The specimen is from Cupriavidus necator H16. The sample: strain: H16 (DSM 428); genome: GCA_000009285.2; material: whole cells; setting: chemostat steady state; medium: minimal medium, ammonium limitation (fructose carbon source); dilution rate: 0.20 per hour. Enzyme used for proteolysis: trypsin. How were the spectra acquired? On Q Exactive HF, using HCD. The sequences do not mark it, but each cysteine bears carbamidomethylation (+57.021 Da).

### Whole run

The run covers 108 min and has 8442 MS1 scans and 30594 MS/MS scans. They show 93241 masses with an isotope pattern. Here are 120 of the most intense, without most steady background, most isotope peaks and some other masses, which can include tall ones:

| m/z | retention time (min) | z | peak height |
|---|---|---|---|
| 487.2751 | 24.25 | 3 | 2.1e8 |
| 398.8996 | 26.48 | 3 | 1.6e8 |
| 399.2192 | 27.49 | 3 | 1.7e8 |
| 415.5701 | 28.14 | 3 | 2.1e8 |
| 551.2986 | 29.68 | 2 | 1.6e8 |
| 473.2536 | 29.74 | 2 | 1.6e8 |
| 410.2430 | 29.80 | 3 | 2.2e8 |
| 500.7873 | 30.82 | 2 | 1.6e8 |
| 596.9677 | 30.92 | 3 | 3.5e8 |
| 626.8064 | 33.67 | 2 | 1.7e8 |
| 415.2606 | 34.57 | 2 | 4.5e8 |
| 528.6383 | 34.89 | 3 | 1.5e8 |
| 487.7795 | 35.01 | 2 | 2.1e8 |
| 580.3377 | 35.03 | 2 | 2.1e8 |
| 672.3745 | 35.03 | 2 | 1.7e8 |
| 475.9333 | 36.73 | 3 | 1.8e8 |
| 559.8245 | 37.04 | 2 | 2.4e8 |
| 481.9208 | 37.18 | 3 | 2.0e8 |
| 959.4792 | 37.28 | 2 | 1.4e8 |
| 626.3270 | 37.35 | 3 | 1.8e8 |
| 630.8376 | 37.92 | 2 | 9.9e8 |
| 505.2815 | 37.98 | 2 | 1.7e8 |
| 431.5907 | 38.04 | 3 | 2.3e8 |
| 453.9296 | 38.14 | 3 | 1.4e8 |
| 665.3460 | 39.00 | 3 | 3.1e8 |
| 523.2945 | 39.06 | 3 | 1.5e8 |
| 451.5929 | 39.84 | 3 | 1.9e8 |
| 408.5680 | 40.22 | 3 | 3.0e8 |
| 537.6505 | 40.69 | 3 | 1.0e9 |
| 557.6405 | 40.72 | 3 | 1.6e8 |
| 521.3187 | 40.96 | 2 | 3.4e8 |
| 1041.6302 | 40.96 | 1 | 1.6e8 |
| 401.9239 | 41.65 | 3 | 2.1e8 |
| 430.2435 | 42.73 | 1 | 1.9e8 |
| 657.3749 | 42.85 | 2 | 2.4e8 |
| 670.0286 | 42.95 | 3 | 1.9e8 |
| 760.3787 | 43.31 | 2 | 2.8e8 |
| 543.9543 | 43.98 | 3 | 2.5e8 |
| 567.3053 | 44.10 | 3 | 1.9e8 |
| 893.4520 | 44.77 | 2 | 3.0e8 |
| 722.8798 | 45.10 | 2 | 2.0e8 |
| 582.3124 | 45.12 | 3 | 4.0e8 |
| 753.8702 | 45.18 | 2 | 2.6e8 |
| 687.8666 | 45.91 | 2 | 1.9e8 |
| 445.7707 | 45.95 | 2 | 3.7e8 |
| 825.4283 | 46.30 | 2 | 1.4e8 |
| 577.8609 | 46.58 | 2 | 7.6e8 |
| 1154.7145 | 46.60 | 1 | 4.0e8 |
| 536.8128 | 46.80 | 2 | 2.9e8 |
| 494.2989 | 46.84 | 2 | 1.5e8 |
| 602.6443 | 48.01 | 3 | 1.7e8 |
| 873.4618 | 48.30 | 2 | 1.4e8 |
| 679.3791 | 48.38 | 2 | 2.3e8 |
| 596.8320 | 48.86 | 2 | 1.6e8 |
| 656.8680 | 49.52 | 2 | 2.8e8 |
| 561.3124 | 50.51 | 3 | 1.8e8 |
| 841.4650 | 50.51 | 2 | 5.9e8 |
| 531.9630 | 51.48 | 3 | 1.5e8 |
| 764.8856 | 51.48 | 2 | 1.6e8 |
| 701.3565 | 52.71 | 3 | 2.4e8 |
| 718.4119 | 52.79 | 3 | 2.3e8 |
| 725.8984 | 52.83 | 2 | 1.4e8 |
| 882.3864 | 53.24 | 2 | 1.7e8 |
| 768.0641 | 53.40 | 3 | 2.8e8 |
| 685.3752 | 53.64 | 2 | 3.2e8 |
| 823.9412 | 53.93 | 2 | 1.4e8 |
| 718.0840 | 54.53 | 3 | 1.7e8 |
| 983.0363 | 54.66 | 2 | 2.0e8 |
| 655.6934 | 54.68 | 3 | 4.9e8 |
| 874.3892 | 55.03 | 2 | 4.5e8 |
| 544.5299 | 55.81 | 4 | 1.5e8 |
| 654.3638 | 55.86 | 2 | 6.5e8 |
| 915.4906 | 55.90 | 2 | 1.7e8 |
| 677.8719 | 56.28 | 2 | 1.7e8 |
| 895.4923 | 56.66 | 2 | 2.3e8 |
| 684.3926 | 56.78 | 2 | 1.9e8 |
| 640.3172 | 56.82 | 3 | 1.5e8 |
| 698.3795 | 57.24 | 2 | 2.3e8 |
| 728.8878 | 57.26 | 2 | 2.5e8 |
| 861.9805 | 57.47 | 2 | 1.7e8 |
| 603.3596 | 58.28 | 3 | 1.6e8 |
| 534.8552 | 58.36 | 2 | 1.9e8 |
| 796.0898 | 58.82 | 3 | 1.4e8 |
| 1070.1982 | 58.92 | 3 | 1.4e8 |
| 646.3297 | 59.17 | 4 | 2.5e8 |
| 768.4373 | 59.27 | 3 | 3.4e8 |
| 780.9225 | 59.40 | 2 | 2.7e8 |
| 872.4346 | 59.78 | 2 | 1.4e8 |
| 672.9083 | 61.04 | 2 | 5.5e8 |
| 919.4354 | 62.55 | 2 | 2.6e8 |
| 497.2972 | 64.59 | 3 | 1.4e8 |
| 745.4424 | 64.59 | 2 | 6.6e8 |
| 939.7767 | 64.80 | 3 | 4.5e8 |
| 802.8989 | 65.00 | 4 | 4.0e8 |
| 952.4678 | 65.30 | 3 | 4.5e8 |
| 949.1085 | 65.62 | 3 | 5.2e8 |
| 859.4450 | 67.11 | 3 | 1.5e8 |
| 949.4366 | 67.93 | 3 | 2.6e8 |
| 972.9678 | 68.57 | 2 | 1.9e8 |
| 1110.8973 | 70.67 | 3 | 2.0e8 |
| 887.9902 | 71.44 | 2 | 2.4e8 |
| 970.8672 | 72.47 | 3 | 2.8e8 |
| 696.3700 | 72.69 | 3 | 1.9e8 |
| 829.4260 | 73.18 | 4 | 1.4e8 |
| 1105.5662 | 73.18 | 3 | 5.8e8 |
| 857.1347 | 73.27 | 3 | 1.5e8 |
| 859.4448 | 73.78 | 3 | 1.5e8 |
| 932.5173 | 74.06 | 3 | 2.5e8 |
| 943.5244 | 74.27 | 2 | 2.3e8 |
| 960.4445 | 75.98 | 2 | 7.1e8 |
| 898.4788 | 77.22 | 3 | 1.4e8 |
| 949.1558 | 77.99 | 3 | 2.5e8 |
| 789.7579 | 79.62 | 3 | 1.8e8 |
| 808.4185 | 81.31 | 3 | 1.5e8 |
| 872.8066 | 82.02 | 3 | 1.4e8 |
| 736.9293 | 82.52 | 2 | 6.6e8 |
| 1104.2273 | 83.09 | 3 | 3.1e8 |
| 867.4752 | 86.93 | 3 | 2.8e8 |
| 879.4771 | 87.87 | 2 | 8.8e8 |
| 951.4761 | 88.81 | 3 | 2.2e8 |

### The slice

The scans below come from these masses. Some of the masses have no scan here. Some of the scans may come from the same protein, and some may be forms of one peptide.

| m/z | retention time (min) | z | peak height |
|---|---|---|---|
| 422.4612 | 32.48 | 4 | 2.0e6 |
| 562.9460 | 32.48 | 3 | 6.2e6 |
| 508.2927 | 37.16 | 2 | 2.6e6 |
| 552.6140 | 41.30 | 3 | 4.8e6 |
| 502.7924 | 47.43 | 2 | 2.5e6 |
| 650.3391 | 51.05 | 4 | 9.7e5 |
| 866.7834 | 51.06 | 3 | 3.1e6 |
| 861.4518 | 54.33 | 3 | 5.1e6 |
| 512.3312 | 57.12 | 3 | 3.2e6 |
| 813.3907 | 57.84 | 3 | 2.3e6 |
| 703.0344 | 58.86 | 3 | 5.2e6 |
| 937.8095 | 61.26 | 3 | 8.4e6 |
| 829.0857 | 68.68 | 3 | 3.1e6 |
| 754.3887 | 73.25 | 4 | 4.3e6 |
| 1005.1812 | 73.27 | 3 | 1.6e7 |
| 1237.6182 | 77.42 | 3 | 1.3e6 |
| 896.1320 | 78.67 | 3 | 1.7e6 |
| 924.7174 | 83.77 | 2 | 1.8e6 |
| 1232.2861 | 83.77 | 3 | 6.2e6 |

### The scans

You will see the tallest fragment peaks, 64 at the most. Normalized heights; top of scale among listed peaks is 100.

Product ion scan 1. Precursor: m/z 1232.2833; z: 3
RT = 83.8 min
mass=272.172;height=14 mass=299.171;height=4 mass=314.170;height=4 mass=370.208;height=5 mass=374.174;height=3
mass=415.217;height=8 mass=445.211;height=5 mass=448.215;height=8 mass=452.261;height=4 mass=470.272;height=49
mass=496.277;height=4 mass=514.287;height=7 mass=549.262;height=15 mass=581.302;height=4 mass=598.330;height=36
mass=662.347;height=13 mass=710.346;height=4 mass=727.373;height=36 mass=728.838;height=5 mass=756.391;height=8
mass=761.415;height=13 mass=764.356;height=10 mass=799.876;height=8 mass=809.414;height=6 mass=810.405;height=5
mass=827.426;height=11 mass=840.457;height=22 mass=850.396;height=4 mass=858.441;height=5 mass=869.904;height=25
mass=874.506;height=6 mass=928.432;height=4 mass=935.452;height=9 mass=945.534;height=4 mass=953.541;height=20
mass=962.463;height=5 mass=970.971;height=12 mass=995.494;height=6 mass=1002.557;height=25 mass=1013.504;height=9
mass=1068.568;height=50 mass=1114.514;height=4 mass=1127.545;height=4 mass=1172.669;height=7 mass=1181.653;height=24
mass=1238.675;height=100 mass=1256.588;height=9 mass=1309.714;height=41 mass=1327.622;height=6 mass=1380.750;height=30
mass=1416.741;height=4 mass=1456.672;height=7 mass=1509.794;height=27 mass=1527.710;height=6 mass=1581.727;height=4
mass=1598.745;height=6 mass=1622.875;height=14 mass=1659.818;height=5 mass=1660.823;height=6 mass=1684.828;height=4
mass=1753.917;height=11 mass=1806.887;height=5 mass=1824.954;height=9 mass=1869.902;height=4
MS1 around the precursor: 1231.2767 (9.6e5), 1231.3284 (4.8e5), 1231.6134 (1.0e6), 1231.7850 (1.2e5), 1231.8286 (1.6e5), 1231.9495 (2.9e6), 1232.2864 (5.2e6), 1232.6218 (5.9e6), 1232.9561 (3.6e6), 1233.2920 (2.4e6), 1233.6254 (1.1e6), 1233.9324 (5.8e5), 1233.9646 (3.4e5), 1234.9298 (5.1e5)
Putative IDs:
1. VTVDVNQAWNEAEAATGIAMLEAAGIDLIEQPTPR via the M+1 peak (0.99)
Peak identities: 272.172 is y2, 314.170 is internal-VDV, 374.174 is internal-MLE, 415.217 is b4, 445.211 is internal-AMLE, 452.261 is y4-H2O, 470.272 is y4, 496.277 is b5-H2O, 514.287 is b5, 581.302 is y5-NH3, 598.330 is y5, 710.346 is y6-NH3, 727.373 is y6, 756.391 is b7, 809.414 is b8-H2O, 810.405 is b8-NH3, 827.426 is b8, 840.457 is y7, 953.541 is y8, 995.494 is b9-H2O, 1013.504 is b9, 1068.568 is y9, 1127.545 is b10, 1181.653 is y10, 1238.675 is y11, 1256.588 is b11, 1309.714 is y12, 1327.622 is b12, 1380.750 is y13, 1456.672 is b13, 1509.794 is y14, 1527.710 is b14, 1581.727 is b15-NH3, 1598.745 is b15, 1622.875 is y15, 1753.917 is y16, 1824.954 is y17, 1869.902 is b18

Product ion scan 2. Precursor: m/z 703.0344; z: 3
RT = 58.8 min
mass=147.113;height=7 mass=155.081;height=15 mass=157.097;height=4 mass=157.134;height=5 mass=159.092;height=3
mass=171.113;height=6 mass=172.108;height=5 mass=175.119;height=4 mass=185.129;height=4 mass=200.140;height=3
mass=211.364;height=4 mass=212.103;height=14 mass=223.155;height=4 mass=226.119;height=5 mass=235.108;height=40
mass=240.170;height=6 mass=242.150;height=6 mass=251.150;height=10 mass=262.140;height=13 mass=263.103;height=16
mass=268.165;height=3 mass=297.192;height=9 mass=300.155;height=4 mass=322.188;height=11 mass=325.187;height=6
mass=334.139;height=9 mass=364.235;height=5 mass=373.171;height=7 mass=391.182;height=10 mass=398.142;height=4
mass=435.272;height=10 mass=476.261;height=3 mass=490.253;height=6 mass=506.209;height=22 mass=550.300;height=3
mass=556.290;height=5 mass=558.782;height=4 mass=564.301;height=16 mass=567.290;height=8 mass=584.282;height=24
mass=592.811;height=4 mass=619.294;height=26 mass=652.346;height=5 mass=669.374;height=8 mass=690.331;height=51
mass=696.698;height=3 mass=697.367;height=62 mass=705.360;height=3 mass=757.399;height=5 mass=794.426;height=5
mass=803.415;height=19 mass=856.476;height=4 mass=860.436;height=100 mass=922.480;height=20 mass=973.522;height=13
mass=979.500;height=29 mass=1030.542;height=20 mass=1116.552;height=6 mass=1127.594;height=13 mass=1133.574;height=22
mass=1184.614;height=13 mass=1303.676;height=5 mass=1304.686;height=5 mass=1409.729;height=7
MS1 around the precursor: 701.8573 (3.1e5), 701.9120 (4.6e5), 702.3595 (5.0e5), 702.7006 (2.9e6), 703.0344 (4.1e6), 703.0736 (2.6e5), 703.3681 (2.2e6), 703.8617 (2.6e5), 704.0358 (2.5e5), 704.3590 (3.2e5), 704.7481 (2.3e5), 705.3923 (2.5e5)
Putative IDs:
1. DFALHLPQGPGLGLALDEDK via the M+1 peak (0.99)
Peak identities: 147.113 is y1, 155.081 is internal-GP, 157.134 is internal-AL-CO, 171.113 is internal-GL, 185.129 is internal-AL, 212.103 is internal-GPG, 223.155 is internal-LH-CO, 226.119 is internal-PQ, 235.108 is a2, 242.150 is internal-GLA, 251.150 is internal-LH, 262.140 is y2, 263.103 is b2, 268.165 is internal-PGL, 300.155 is internal-ALD, 322.188 is internal-ALH, 325.187 is internal-GPGL, 334.139 is b3, 364.235 is internal-LHL, 373.171 is y3-H2O, 391.182 is y3, 435.272 is internal-ALHL, 476.261 is internal-HLPQ, 490.253 is b9²⁺, 506.209 is y4, 550.300 is internal-PQGPGL, 556.290 is a5, 558.782 is b11-NH3²⁺, 564.301 is y11²⁺, 567.290 is b11²⁺, 584.282 is b5, 592.811 is y12²⁺, 619.294 is y5, 652.346 is b13²⁺, 669.374 is a6, 690.331 is y6, 696.698 is precursor-H2O³⁺, 697.367 is b6, 794.426 is b7, 803.415 is y7, 860.436 is y8, 922.480 is b8, 973.522 is y9, 979.500 is b9, 1030.542 is y10, 1116.552 is b11-NH3, 1127.594 is y11, 1133.574 is b11, 1184.614 is y12, 1303.676 is b13, 1304.686 is b13 isotope, 1409.729 is y14

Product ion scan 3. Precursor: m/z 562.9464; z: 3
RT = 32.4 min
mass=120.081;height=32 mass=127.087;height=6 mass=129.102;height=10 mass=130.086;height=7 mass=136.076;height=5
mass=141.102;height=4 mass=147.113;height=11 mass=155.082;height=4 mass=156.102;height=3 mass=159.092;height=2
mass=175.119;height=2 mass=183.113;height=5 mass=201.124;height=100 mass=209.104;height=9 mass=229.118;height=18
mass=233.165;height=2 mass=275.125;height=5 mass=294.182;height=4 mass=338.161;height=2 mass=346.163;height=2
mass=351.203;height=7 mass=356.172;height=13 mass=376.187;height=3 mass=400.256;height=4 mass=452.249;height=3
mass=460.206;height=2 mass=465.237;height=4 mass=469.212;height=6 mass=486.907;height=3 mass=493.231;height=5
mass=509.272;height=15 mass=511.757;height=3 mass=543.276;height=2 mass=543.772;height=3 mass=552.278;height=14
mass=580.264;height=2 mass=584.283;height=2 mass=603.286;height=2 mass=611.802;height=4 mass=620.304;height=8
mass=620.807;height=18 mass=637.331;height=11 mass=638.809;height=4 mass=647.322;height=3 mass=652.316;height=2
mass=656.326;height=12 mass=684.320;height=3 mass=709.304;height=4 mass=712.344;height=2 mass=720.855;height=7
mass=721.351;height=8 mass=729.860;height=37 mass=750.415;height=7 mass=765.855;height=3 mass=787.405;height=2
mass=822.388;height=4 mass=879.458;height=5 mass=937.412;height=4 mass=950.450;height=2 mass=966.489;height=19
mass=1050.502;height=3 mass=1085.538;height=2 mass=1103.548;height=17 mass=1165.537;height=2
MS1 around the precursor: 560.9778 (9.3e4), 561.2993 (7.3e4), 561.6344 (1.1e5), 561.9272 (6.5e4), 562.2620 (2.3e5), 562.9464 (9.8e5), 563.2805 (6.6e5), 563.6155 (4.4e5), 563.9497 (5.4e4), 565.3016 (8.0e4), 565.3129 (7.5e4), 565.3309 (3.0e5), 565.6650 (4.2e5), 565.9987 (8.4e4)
Putative IDs:
1. DLFAHHSEIQGTGFK (0.99)
Peak identities: 120.081 is imm(F), 129.102 is y1-H2O, 130.086 is y1-NH3, 147.113 is y1, 201.124 is a2, 209.104 is internal-AH, 229.118 is b2, 275.125 is internal-HH, 294.182 is y2, 346.163 is internal-AHH, 351.203 is y3, 356.172 is internal-FAH, 376.187 is b3, 452.249 is y4, 460.206 is b8-H2O²⁺, 469.212 is b8²⁺, 486.907 is y13³⁺, 493.231 is internal-FAHH, 509.272 is y5, 543.276 is y10-H2O²⁺, 552.278 is y10²⁺, 584.283 is b5, 611.802 is y11-H2O²⁺, 620.304 is y6-NH3, 620.807 is y11²⁺, 637.331 is y6, 647.322 is y12-H2O²⁺, 656.326 is y12²⁺, 720.855 is y13-H2O²⁺, 721.351 is y13-H2O²⁺ isotope, 729.860 is y13²⁺, 750.415 is y7, 879.458 is y8, 937.412 is b8, 966.489 is y9, 1050.502 is b9, 1085.538 is y10-H2O, 1103.548 is y10

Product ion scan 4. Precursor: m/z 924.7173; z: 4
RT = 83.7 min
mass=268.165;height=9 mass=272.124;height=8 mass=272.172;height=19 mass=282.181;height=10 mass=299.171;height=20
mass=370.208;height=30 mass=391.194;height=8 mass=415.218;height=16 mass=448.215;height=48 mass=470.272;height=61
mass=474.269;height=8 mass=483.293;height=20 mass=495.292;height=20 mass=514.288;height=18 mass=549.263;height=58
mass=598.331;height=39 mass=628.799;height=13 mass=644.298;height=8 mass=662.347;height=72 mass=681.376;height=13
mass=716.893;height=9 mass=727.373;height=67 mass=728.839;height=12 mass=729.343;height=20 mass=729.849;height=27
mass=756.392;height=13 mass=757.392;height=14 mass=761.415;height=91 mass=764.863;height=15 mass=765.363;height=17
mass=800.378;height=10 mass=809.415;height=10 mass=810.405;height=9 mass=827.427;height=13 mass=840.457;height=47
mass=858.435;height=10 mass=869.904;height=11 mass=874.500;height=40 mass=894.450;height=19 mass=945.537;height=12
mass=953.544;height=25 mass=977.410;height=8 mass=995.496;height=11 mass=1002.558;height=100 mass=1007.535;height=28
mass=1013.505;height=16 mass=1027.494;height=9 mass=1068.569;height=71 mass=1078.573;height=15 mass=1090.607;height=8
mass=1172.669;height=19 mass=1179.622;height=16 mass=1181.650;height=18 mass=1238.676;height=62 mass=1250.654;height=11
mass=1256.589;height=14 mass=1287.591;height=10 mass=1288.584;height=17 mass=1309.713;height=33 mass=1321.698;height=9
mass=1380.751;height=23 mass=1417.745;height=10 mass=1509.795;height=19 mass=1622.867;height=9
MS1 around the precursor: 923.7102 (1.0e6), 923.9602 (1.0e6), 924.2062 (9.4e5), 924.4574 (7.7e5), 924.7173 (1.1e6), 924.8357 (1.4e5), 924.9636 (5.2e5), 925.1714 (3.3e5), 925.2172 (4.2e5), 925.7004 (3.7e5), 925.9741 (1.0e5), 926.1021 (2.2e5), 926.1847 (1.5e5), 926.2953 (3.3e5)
Putative IDs:
1. VTVDVNQAWNEAEAATGIAMLEAAGIDLIEQPTPR via the M+2 peak (0.99)
Peak identities: 272.124 is internal-AEA, 272.172 is y2, 282.181 is b3-H2O, 415.218 is b4, 470.272 is y4, 514.288 is b5, 598.331 is y5, 727.373 is y6, 756.392 is b7, 757.392 is b7 isotope, 809.415 is b8-H2O, 810.405 is b8-NH3, 827.427 is b8, 840.457 is y7, 953.544 is y8, 995.496 is b9-H2O, 1013.505 is b9, 1068.569 is y9, 1181.650 is y10, 1238.676 is y11, 1256.589 is b11, 1309.713 is y12, 1380.751 is y13, 1509.795 is y14, 1622.867 is y15

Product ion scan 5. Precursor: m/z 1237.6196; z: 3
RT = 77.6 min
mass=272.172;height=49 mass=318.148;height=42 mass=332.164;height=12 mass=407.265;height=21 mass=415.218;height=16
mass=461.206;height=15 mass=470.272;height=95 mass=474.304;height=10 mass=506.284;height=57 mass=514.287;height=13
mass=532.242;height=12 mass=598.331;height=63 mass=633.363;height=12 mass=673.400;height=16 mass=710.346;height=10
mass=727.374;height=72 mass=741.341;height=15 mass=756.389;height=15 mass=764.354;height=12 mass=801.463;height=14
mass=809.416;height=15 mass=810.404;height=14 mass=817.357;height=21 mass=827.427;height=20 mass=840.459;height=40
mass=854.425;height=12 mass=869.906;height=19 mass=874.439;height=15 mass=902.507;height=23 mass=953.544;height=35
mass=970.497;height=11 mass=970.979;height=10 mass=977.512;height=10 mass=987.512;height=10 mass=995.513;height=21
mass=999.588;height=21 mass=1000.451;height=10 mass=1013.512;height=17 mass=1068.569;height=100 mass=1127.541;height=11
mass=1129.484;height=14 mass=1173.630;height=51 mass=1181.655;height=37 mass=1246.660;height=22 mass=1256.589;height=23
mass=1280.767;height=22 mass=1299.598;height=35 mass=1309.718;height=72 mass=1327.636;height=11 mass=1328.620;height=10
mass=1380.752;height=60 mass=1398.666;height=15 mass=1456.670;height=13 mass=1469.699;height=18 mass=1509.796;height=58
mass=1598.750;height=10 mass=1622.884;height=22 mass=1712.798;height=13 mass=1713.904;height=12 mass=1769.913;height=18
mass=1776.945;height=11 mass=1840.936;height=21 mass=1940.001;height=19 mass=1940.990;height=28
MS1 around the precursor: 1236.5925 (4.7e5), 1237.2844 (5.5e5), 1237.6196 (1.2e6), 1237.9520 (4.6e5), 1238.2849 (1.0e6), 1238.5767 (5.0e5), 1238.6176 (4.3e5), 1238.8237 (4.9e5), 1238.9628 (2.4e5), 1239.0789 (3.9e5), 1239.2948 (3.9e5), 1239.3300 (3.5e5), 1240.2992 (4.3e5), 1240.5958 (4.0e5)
Putative IDs:
1. VTVDVNQAWNEAEAATGIAM[+15.9949]LEAAGIDLIEQPTPR via the M+1 peak (0.99)
Peak identities: 272.172 is y2, 332.164 is internal-IAM[+15.9949], 415.218 is b4, 461.206 is internal-AM[+15.9949]LE, 470.272 is y4, 514.287 is b5, 598.331 is y5, 710.346 is y6-NH3, 727.374 is y6, 756.389 is b7, 809.416 is b8-H2O, 810.404 is b8-NH3, 827.427 is b8, 840.459 is y7, 953.544 is y8, 977.512 is y18²⁺, 1013.512 is b9, 1068.569 is y9, 1127.541 is b10, 1181.655 is y10, 1256.589 is b11, 1309.718 is y12, 1327.636 is b12, 1380.752 is y13, 1456.670 is b13, 1509.796 is y14, 1598.750 is b15, 1622.884 is y15, 1769.913 is y16, 1776.945 is y17-CH4SO, 1840.936 is y17

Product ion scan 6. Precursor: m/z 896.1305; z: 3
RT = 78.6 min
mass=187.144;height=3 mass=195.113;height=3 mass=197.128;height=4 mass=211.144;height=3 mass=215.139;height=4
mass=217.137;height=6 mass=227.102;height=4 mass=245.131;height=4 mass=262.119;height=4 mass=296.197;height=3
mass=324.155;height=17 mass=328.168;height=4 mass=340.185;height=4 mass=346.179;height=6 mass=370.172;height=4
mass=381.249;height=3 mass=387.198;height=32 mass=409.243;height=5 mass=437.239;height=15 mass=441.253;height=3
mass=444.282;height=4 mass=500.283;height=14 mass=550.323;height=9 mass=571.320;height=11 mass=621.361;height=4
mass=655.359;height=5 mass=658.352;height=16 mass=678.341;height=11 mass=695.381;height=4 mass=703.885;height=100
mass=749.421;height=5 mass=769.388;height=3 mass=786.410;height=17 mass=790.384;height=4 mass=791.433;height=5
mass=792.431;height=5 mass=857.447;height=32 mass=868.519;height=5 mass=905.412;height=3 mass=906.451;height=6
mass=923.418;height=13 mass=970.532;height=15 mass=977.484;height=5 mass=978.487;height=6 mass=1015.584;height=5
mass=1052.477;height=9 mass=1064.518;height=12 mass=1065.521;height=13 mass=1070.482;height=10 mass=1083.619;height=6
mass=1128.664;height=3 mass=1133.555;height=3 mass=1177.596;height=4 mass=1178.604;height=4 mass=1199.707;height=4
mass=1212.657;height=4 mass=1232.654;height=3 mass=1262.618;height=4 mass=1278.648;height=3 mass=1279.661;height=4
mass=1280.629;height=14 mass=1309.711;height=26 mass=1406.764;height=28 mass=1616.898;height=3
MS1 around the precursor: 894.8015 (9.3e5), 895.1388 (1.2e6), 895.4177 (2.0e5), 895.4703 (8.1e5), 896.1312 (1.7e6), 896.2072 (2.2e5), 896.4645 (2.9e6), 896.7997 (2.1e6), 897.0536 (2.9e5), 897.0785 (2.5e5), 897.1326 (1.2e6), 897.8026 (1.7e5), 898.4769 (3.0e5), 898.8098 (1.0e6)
Putative IDs:
1. MLTLSDFDFPLPPELIAQSALPDR (0.99)
Peak identities: 187.144 is internal-LT-CO, 195.113 is internal-PP, 197.128 is internal-LT-H2O, 211.144 is internal-PL, 215.139 is internal-LT, 217.137 is a2, 227.102 is internal-PE, 245.131 is b2, 324.155 is internal-PPE, 328.168 is b3-H2O, 340.185 is internal-PEL, 346.179 is b3, 370.172 is y3-NH3, 387.198 is y3, 437.239 is internal-LPPE, 441.253 is b4-H2O, 500.283 is y4, 550.323 is internal-PPELI, 571.320 is y5, 621.361 is internal-PPELIA, 655.359 is y12²⁺, 658.352 is y6, 703.885 is y13²⁺, 769.388 is y7-NH3, 786.410 is y7, 790.384 is b7-H2O, 857.447 is y8, 905.412 is b8-H2O, 923.418 is b8, 970.532 is y9, 1052.477 is b9-H2O, 1070.482 is b9, 1083.619 is y10, 1212.657 is y11, 1262.618 is b11-H2O, 1280.629 is b11, 1309.711 is y12, 1406.764 is y13, 1616.898 is y15
Probably mixed in: LGIPVIALFPVIDPSLK [z=2] - 381.249 is b4, 444.282 is y4, 868.519 is y8, 1015.584 is y9, 1128.664 is y10, 1199.707 is y11

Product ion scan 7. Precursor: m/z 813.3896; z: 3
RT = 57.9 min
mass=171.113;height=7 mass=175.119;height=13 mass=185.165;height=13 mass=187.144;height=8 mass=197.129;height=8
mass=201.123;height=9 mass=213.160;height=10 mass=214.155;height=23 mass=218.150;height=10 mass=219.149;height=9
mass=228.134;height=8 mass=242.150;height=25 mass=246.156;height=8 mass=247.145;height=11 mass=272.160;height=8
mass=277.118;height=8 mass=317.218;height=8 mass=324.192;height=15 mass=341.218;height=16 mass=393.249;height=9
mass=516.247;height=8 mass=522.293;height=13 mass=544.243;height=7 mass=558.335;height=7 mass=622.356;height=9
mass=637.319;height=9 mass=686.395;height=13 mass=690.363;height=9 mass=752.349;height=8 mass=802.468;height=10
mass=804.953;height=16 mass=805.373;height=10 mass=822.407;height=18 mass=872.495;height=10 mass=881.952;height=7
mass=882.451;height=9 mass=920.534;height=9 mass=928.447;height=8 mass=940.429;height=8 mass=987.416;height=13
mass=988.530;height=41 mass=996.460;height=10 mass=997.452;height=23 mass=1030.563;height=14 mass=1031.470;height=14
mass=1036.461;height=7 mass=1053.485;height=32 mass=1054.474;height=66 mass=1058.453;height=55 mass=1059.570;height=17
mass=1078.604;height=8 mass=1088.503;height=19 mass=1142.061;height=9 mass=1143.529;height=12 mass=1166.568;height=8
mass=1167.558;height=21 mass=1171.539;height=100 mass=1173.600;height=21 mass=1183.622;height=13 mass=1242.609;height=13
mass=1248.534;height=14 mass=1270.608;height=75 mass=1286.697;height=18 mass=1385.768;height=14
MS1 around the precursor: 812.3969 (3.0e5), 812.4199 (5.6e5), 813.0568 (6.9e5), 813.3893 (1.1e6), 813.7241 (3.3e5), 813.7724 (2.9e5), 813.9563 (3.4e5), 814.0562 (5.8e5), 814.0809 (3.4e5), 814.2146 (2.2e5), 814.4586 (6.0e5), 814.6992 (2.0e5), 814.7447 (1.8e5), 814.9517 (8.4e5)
Putative IDs:
1. FVVPIM[+15.9949]ADEAVCGPEDAMELAR via the M+2 peak (0.85)
Peak identities: 175.119 is y1, 219.149 is a2, 246.156 is y2, 247.145 is b2, 516.247 is y9²⁺, 690.363 is y6, 997.452 is y18²⁺, 1031.470 is y9, 1088.503 is y10, 1248.534 is y11

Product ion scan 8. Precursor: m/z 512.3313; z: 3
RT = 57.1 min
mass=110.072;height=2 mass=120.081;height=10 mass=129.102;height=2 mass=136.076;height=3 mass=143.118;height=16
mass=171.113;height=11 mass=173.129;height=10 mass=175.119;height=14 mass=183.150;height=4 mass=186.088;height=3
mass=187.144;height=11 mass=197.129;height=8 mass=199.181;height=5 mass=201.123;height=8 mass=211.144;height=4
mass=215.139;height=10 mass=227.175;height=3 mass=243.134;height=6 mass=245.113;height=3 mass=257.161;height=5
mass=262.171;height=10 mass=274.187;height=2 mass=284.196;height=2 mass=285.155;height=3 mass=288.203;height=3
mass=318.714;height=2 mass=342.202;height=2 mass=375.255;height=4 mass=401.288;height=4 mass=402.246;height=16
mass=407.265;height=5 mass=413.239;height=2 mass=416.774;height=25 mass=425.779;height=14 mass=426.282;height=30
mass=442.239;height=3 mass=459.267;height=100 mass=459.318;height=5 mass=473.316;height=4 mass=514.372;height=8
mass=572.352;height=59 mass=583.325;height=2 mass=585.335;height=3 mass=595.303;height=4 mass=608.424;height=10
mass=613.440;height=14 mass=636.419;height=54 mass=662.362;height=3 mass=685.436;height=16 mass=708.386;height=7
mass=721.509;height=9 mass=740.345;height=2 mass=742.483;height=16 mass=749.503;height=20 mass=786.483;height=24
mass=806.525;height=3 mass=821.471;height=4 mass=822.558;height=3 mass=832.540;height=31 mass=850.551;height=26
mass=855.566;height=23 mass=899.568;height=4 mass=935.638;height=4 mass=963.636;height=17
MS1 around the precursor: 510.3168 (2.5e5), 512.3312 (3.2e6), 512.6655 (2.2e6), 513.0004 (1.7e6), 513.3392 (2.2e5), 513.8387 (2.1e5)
Putative IDs:
1. RLGVPLITLLGGAVR (0.99)
Peak identities: 143.118 is internal-LG-CO, 171.113 is internal-LG, 175.119 is y1, 183.150 is internal-PL-CO, 186.088 is internal-GGA, 187.144 is internal-IT-CO, 197.129 is internal-VP, 199.181 is internal-LI-CO, 211.144 is internal-PL, 215.139 is internal-IT, 227.175 is internal-LI, 257.161 is y2-NH3, 262.171 is b5²⁺, 274.187 is y2, 284.196 is internal-LLG, 285.155 is internal-GGAV, 318.714 is b6²⁺, 375.255 is b7²⁺, 402.246 is y4, 416.774 is b8-H2O²⁺, 425.779 is b8²⁺, 426.282 is b4, 442.239 is y5-NH3, 459.267 is y5, 473.316 is b9-H2O²⁺, 572.352 is y6, 608.424 is a6, 636.419 is b6, 685.436 is y7, 721.509 is a7, 749.503 is b7, 786.483 is y8, 822.558 is a8, 832.540 is b8-H2O, 850.551 is b8, 899.568 is y9, 935.638 is a9, 963.636 is b9

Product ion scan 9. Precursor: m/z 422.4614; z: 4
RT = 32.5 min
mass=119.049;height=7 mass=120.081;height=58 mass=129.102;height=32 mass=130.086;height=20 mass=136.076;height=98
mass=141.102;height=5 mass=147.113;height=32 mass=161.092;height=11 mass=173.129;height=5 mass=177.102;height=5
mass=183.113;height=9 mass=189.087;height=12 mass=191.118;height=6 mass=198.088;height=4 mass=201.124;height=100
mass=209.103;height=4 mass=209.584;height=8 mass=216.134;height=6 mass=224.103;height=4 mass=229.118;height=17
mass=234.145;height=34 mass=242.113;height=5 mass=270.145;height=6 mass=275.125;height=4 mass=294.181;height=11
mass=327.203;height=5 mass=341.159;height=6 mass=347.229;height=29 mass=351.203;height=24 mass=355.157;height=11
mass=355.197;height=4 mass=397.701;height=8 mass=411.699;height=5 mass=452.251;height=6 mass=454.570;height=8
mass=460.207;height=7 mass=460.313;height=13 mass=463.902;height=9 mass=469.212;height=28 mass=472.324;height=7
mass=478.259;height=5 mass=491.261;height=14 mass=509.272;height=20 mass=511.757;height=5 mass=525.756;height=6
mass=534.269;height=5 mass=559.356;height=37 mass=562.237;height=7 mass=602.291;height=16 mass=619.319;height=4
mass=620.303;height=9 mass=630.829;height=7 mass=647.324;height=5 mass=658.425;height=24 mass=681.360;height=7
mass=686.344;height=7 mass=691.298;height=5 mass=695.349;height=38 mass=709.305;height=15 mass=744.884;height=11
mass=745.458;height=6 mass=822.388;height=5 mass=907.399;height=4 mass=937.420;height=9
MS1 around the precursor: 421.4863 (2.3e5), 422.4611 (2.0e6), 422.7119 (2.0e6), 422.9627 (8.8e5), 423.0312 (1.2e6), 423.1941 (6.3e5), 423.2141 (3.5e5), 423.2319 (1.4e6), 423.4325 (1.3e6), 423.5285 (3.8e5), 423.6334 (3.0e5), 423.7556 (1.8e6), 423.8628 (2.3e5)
The same neutral mass as scan 3, at another charge and at about the same time. Shared peaks include scan 3's b2, b8, b8²⁺, y1, y2, y3, y4 and y5.
Putative IDs:
1. DLFAHHSEIQGTGFK (0.99)
Peak identities: 120.081 is imm(F), 129.102 is y1-H2O, 130.086 is y1-NH3, 147.113 is y1, 201.124 is a2, 229.118 is b2, 294.181 is y2, 351.203 is y3, 452.251 is y4, 460.207 is b8-H2O²⁺, 469.212 is b8²⁺, 491.261 is y5-H2O, 509.272 is y5, 525.756 is b9²⁺, 619.319 is y6-H2O, 620.303 is y6-NH3, 647.324 is y12-H2O²⁺, 937.420 is b8

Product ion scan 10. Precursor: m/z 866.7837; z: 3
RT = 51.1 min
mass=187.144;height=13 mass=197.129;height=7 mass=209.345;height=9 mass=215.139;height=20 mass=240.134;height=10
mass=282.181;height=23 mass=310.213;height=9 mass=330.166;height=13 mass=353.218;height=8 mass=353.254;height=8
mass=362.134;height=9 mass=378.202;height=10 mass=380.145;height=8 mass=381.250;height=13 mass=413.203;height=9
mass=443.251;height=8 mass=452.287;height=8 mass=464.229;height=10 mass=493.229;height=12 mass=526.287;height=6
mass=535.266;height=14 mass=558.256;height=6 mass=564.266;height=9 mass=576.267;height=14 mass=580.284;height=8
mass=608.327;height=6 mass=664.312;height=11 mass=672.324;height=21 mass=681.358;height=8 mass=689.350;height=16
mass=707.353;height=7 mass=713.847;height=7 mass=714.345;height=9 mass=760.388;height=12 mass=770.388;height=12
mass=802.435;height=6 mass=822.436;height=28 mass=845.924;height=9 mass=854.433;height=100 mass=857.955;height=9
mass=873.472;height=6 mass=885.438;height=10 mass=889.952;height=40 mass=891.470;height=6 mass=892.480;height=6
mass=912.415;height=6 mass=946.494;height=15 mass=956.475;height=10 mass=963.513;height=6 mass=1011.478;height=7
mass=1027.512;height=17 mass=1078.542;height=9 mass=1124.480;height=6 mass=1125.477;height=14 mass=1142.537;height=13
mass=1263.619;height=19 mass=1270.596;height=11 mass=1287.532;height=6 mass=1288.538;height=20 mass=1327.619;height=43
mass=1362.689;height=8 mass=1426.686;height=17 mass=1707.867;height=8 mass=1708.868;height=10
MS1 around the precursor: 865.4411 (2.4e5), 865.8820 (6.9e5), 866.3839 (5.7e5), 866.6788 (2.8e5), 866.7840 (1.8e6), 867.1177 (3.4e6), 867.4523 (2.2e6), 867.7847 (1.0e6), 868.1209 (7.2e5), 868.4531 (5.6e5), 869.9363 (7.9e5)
Putative IDs:
1. LTIDTYLAPALVGQDAANVHAAM[+15.9949]AR (0.99)
Peak identities: 187.144 is a2, 197.129 is b2-H2O, 215.139 is b2, 240.134 is internal-APA, 282.181 is internal-LAP, 310.213 is b3-H2O, 330.166 is internal-TID, 353.218 is internal-LAPA, 362.134 is internal-DTY-H2O, 378.202 is internal-TYL, 380.145 is internal-DTY, 381.250 is internal-PALV, 443.251 is b4, 464.229 is y4, 493.229 is internal-IDTY, 526.287 is b5-H2O, 535.266 is y5, 608.327 is y6-CH4SO, 664.312 is y13²⁺, 672.324 is y6, 689.350 is b6-H2O, 713.847 is y14²⁺, 714.345 is y14²⁺ isotope, 770.388 is y15²⁺, 802.435 is b7-H2O, 822.436 is y17-CH4SO²⁺, 845.924 is y17-NH3²⁺, 854.433 is y17²⁺, 857.955 is y18-CH4SO²⁺, 873.472 is b8-H2O, 885.438 is y8, 889.952 is y18²⁺, 892.480 is y9-CH4SO, 946.494 is y19²⁺, 956.475 is y9, 963.513 is y10-CH4SO, 1027.512 is y10, 1078.542 is y21²⁺, 1142.537 is y11, 1263.619 is y13-CH4SO, 1270.596 is y12, 1327.619 is y13, 1362.689 is y14-CH4SO, 1426.686 is y14, 1707.867 is y17, 1708.868 is y17 isotope

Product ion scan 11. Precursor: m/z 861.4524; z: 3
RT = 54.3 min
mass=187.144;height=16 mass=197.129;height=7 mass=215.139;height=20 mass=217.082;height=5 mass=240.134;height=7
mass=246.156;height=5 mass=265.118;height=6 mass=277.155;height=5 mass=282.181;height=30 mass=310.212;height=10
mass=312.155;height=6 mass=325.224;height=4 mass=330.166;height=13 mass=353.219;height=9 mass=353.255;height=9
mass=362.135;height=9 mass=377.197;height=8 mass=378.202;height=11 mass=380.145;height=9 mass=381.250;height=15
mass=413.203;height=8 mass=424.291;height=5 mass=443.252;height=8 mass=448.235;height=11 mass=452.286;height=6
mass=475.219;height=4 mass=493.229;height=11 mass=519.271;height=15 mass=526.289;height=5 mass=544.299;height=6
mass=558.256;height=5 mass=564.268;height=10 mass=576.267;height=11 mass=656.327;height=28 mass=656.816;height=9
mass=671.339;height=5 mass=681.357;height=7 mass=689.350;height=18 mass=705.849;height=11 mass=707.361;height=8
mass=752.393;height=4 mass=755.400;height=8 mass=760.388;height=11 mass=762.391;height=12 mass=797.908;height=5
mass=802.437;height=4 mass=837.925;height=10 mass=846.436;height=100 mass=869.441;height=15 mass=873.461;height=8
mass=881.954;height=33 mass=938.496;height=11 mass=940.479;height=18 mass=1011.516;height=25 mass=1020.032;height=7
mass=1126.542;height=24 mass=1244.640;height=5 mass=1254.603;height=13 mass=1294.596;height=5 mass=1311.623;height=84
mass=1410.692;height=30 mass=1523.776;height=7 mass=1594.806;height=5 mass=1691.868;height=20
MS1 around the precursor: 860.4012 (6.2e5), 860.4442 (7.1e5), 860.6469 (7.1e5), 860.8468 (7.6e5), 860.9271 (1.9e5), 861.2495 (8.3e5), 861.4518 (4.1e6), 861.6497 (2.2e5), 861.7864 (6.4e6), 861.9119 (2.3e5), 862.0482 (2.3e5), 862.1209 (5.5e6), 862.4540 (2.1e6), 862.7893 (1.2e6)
Against scan 10, this peptide measures about 15.99 Da lighter. Shared peaks include scan 10's b2 and b4. Moved by the same mass: that scan's y4 to 448.235, y5 to 519.271, y6 to 656.327, y8 to 869.441, y9 to 940.479.
Putative IDs:
1. LTIDTYLAPALVGQDAANVHAAMAR (0.99)
Peak identities: 187.144 is a2, 197.129 is b2-H2O, 215.139 is b2, 217.082 is internal-DT, 240.134 is internal-APA, 246.156 is y2, 265.118 is internal-TY, 277.155 is internal-YL, 282.181 is internal-LAP, 310.212 is b3-H2O, 312.155 is internal-TID-H2O, 330.166 is internal-TID, 353.219 is internal-LAPA, 362.135 is internal-DTY-H2O, 377.197 is y3, 378.202 is y7²⁺, 380.145 is internal-DTY, 381.250 is internal-PALV, 443.252 is b4, 448.235 is y4, 493.229 is internal-IDTY, 519.271 is y5, 526.289 is b5-H2O, 544.299 is b5, 656.327 is y6, 689.350 is b6-H2O, 705.849 is y14²⁺, 707.361 is b6, 755.400 is y7, 762.391 is y15²⁺, 797.908 is y16²⁺, 802.437 is b7-H2O, 837.925 is y17-NH3²⁺, 846.436 is y17²⁺, 869.441 is y8, 881.954 is y18²⁺, 938.496 is y19²⁺, 940.479 is y9, 1011.516 is y10, 1020.032 is y20²⁺, 1126.542 is y11, 1254.603 is y12, 1294.596 is y13-NH3, 1311.623 is y13, 1410.692 is y14, 1523.776 is y15, 1594.806 is y16, 1691.868 is y17

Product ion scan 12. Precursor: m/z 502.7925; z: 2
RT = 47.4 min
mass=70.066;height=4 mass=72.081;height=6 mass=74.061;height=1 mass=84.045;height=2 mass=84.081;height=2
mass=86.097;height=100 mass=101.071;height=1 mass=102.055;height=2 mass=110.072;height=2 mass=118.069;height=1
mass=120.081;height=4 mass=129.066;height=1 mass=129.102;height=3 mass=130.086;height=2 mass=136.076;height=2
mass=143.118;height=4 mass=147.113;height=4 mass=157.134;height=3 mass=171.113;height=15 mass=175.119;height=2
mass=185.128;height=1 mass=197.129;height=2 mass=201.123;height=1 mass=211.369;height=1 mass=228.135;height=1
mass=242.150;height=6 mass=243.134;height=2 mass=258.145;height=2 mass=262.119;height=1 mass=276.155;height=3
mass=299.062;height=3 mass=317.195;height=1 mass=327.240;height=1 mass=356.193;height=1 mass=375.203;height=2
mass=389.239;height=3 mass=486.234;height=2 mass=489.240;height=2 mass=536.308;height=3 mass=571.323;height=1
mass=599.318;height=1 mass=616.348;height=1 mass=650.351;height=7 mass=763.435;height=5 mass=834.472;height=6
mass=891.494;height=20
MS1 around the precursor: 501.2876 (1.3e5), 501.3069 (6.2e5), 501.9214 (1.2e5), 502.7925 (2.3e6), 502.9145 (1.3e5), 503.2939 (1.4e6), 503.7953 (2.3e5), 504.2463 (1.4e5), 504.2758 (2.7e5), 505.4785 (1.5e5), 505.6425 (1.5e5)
Putative IDs:
1. IGALNFLEK (0.90)
Peak identities: 84.045 is imm(E-H2O), 84.081 is imm(K-NH3), 86.097 is imm(L/I), 101.071 is internal-GA-CO, 102.055 is imm(E), 120.081 is imm(F), 129.066 is internal-GA, 129.102 is y1-H2O, 130.086 is y1-NH3, 143.118 is a2, 147.113 is y1, 157.134 is internal-AL-CO, 171.113 is b2, 185.128 is internal-AL, 228.135 is internal-LN, 242.150 is b3, 243.134 is internal-LE, 258.145 is y2-H2O, 262.119 is internal-NF, 276.155 is y2, 356.193 is internal-GALN, 375.203 is internal-LNF, 389.239 is y3, 536.308 is y4, 599.318 is b6-NH3, 616.348 is b6, 650.351 is y5, 763.435 is y6, 834.472 is y7, 891.494 is y8

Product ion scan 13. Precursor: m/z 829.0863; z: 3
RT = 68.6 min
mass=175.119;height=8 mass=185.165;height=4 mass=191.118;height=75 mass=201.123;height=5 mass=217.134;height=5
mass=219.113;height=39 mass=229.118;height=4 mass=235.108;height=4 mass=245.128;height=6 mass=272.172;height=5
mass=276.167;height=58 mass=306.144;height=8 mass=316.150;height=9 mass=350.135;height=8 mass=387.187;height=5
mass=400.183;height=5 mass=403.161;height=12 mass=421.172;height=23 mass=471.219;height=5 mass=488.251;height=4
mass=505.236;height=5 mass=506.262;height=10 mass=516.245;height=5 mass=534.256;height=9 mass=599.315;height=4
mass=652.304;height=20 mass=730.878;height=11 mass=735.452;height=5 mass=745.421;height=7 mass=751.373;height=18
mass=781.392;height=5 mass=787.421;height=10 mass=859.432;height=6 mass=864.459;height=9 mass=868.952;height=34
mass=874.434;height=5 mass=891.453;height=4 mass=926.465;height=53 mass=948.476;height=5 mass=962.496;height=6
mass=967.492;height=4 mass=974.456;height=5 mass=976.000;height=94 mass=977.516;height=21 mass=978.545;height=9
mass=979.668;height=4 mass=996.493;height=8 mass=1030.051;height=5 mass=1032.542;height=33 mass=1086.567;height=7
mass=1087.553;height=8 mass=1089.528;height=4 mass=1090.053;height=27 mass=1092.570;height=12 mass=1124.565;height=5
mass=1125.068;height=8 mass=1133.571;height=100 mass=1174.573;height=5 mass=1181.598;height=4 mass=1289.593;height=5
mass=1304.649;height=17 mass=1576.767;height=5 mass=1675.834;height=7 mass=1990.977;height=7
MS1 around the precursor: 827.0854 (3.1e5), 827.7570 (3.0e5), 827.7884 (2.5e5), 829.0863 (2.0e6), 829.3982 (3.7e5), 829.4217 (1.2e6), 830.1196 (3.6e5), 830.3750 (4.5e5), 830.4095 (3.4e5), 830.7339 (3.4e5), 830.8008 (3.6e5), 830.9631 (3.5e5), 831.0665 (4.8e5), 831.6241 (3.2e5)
Putative IDs:
1. AFSDIVDYLRPDDLLVFNDTR via the M+1 peak (0.99)
Peak identities: 175.119 is y1, 191.118 is a2, 201.123 is internal-DI-CO, 219.113 is b2, 229.118 is internal-DI, 235.108 is internal-FS, 276.167 is y2, 306.144 is b3, 316.150 is internal-SDI, 350.135 is internal-FSD, 403.161 is b4-H2O, 421.172 is b4, 505.236 is y4, 506.262 is a5, 516.245 is b5-H2O, 534.256 is b5, 652.304 is y5, 730.878 is y12²⁺, 751.373 is y6, 787.421 is y13²⁺, 864.459 is y7, 868.952 is y14²⁺, 926.465 is y15²⁺, 967.492 is y16-NH3²⁺, 976.000 is y16²⁺, 1032.542 is y17²⁺, 1090.053 is y18²⁺, 1092.570 is y9, 1124.565 is y19-H2O²⁺, 1125.068 is y19-NH3²⁺, 1133.571 is y19²⁺, 1304.649 is y11

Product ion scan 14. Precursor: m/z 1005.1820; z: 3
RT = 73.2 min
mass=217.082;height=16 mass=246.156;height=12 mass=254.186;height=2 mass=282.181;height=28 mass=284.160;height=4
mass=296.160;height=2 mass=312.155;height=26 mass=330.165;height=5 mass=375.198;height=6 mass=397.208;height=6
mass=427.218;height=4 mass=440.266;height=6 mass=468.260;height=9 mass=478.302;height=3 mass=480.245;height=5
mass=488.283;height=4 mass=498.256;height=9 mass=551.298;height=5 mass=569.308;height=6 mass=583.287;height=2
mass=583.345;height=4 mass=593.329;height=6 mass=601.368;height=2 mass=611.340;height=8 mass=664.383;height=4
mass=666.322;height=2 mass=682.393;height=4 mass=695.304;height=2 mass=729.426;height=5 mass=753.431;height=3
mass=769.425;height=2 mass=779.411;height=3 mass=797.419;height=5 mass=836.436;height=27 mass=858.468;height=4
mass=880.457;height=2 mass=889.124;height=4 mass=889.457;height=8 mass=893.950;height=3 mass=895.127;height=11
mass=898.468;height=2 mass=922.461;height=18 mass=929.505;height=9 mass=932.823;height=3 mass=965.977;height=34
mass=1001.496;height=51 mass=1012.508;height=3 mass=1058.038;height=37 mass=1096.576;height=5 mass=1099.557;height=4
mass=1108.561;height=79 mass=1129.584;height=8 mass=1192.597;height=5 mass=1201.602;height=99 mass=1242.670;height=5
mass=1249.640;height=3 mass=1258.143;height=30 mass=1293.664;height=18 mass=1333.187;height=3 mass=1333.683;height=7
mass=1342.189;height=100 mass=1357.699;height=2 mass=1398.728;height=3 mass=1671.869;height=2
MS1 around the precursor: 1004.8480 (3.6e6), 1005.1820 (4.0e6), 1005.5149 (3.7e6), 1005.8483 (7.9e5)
Putative IDs:
1. DTLPALWTLASGDTGRDIAEAEQLLEAR via the M+1 peak (0.99)
Peak identities: 217.082 is b2, 246.156 is y2, 282.181 is internal-LPA, 312.155 is b3-H2O, 330.165 is b3, 375.198 is y3, 427.218 is b4, 468.260 is internal-PALW, 480.245 is b5-H2O, 488.283 is y4, 498.256 is b5, 569.308 is internal-PALWT, 583.345 is a6, 593.329 is b6-H2O, 601.368 is y5, 611.340 is b6, 682.393 is internal-PALWTL, 729.426 is y6, 769.425 is a7, 779.411 is b7-H2O, 797.419 is b7, 836.436 is y15²⁺, 858.468 is y7, 880.457 is b8-H2O, 893.950 is y16²⁺, 895.127 is y25³⁺, 898.468 is b8, 922.461 is y17²⁺, 929.505 is y8, 932.823 is y26³⁺, 965.977 is y18²⁺, 1001.496 is y19²⁺, 1058.038 is y20²⁺, 1099.557 is y21-H2O²⁺, 1108.561 is y21²⁺, 1129.584 is y10, 1192.597 is y22-H2O²⁺, 1201.602 is y22²⁺, 1242.670 is y11, 1249.640 is y23-NH3²⁺, 1258.143 is y23²⁺, 1293.664 is y24²⁺, 1333.187 is y25-H2O²⁺, 1333.683 is y25-NH3²⁺, 1342.189 is y25²⁺, 1357.699 is y12, 1398.728 is y26²⁺, 1671.869 is y15

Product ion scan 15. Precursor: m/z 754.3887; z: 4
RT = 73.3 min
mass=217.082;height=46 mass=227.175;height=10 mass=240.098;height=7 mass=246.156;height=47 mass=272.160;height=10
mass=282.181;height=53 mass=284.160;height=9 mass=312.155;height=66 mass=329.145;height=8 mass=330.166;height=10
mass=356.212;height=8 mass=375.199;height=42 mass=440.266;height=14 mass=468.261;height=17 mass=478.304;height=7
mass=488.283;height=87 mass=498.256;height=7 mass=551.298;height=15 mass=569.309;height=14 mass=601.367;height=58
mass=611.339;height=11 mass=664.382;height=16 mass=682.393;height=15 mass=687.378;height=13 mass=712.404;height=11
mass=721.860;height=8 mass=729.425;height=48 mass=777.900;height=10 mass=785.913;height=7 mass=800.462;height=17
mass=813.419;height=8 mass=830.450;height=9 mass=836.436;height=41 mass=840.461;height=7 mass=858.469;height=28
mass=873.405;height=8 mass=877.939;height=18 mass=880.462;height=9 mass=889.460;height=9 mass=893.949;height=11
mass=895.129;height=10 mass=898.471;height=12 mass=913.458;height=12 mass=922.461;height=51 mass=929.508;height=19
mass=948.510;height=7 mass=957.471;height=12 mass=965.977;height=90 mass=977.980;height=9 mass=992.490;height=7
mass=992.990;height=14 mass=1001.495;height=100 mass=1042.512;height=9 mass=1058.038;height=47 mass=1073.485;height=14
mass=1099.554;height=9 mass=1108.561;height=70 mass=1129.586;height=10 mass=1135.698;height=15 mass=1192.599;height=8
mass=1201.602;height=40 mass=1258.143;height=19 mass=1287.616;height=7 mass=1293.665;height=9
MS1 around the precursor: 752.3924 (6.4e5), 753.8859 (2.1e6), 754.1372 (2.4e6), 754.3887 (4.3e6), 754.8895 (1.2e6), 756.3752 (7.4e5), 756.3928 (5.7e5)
Putative IDs:
1. DTLPALWTLASGDTGRDIAEAEQLLEAR via the M+2 peak (0.99)
Peak identities: 217.082 is b2, 227.175 is internal-LL, 246.156 is y2, 272.160 is internal-LAS, 282.181 is internal-LPA, 312.155 is b3-H2O, 329.145 is internal-AEQ, 330.166 is b3, 356.212 is y6-H2O²⁺, 375.199 is y3, 468.261 is internal-PALW, 488.283 is y4, 498.256 is b5, 569.309 is internal-PALWT, 601.367 is y5, 611.339 is b6, 682.393 is internal-PALWTL, 712.404 is y6-NH3, 729.425 is y6, 785.913 is y14²⁺, 836.436 is y15²⁺, 840.461 is y7-H2O, 858.469 is y7, 880.462 is b8-H2O, 893.949 is y16²⁺, 895.129 is y25³⁺, 898.471 is b8, 913.458 is y17-H2O²⁺, 922.461 is y17²⁺, 929.508 is y8, 957.471 is y18-NH3²⁺, 965.977 is y18²⁺, 992.490 is y19-H2O²⁺, 992.990 is y19-NH3²⁺, 1001.495 is y19²⁺, 1042.512 is b20²⁺, 1058.038 is y20²⁺, 1099.554 is y21-H2O²⁺, 1108.561 is y21²⁺, 1129.586 is y10, 1192.599 is y22-H2O²⁺, 1201.602 is y22²⁺, 1258.143 is y23²⁺, 1293.665 is y24²⁺

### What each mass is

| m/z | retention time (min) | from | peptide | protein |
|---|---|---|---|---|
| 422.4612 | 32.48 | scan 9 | DLFAHHSEIQGTGFK | Cold shock-like protein CspA (Q0JZL7) |
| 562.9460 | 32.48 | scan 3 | DLFAHHSEIQGTGFK | Cold shock-like protein CspA (Q0JZL7) |
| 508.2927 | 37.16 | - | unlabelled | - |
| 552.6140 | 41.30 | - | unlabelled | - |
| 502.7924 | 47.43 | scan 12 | IGALNFLEK | - |
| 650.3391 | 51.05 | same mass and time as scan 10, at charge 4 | LTIDTYLAPALVGQDAANVHAAM[+15.9949]AR | catB1 |
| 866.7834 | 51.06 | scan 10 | LTIDTYLAPALVGQDAANVHAAM[+15.9949]AR | catB1 |
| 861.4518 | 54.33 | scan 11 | LTIDTYLAPALVGQDAANVHAAMAR | catB1 |
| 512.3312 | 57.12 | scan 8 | RLGVPLITLLGGAVR | catB1 |
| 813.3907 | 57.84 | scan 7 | FVVPIM[+15.9949]ADEAVCGPEDAMELAR via the M+2 peak | catB1 |
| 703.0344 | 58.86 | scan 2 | DFALHLPQGPGLGLALDEDK via the M+1 peak | catB1 |
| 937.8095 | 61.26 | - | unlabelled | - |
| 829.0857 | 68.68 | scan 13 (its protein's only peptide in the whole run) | AFSDIVDYLRPDDLLVFNDTR via the M+1 peak | queA (rests on one peptide) |
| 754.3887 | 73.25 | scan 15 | DTLPALWTLASGDTGRDIAEAEQLLEAR via the M+2 peak | catB1 |
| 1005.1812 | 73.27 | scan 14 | DTLPALWTLASGDTGRDIAEAEQLLEAR via the M+1 peak | catB1 |
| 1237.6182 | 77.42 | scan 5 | VTVDVNQAWNEAEAATGIAM[+15.9949]LEAAGIDLIEQPTPR via the M+1 peak | catB1 |
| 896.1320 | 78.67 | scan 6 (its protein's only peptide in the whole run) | MLTLSDFDFPLPPELIAQSALPDR | queA (rests on one peptide) |
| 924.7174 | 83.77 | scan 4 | VTVDVNQAWNEAEAATGIAMLEAAGIDLIEQPTPR via the M+2 peak | catB1 |
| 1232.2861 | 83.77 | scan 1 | VTVDVNQAWNEAEAATGIAMLEAAGIDLIEQPTPR via the M+1 peak | catB1 |

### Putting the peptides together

- Scans 1, 2, 4, 5, 7, 8, 10, 11, 14 and 15: 6 peptides of Muconate cycloisomerase (catB1, Q7WWT7). These scans cover residues 69-93, 119-161, 195-229, 242-263 and 347-366 of its 375 residues.
- Scans 6 and 13: 2 peptides of S-adenosylmethionine:tRNA ribosyltransferase-isomerase (queA, Q0K734). These scans cover residues 1-24 and 50-70 of its 352 residues.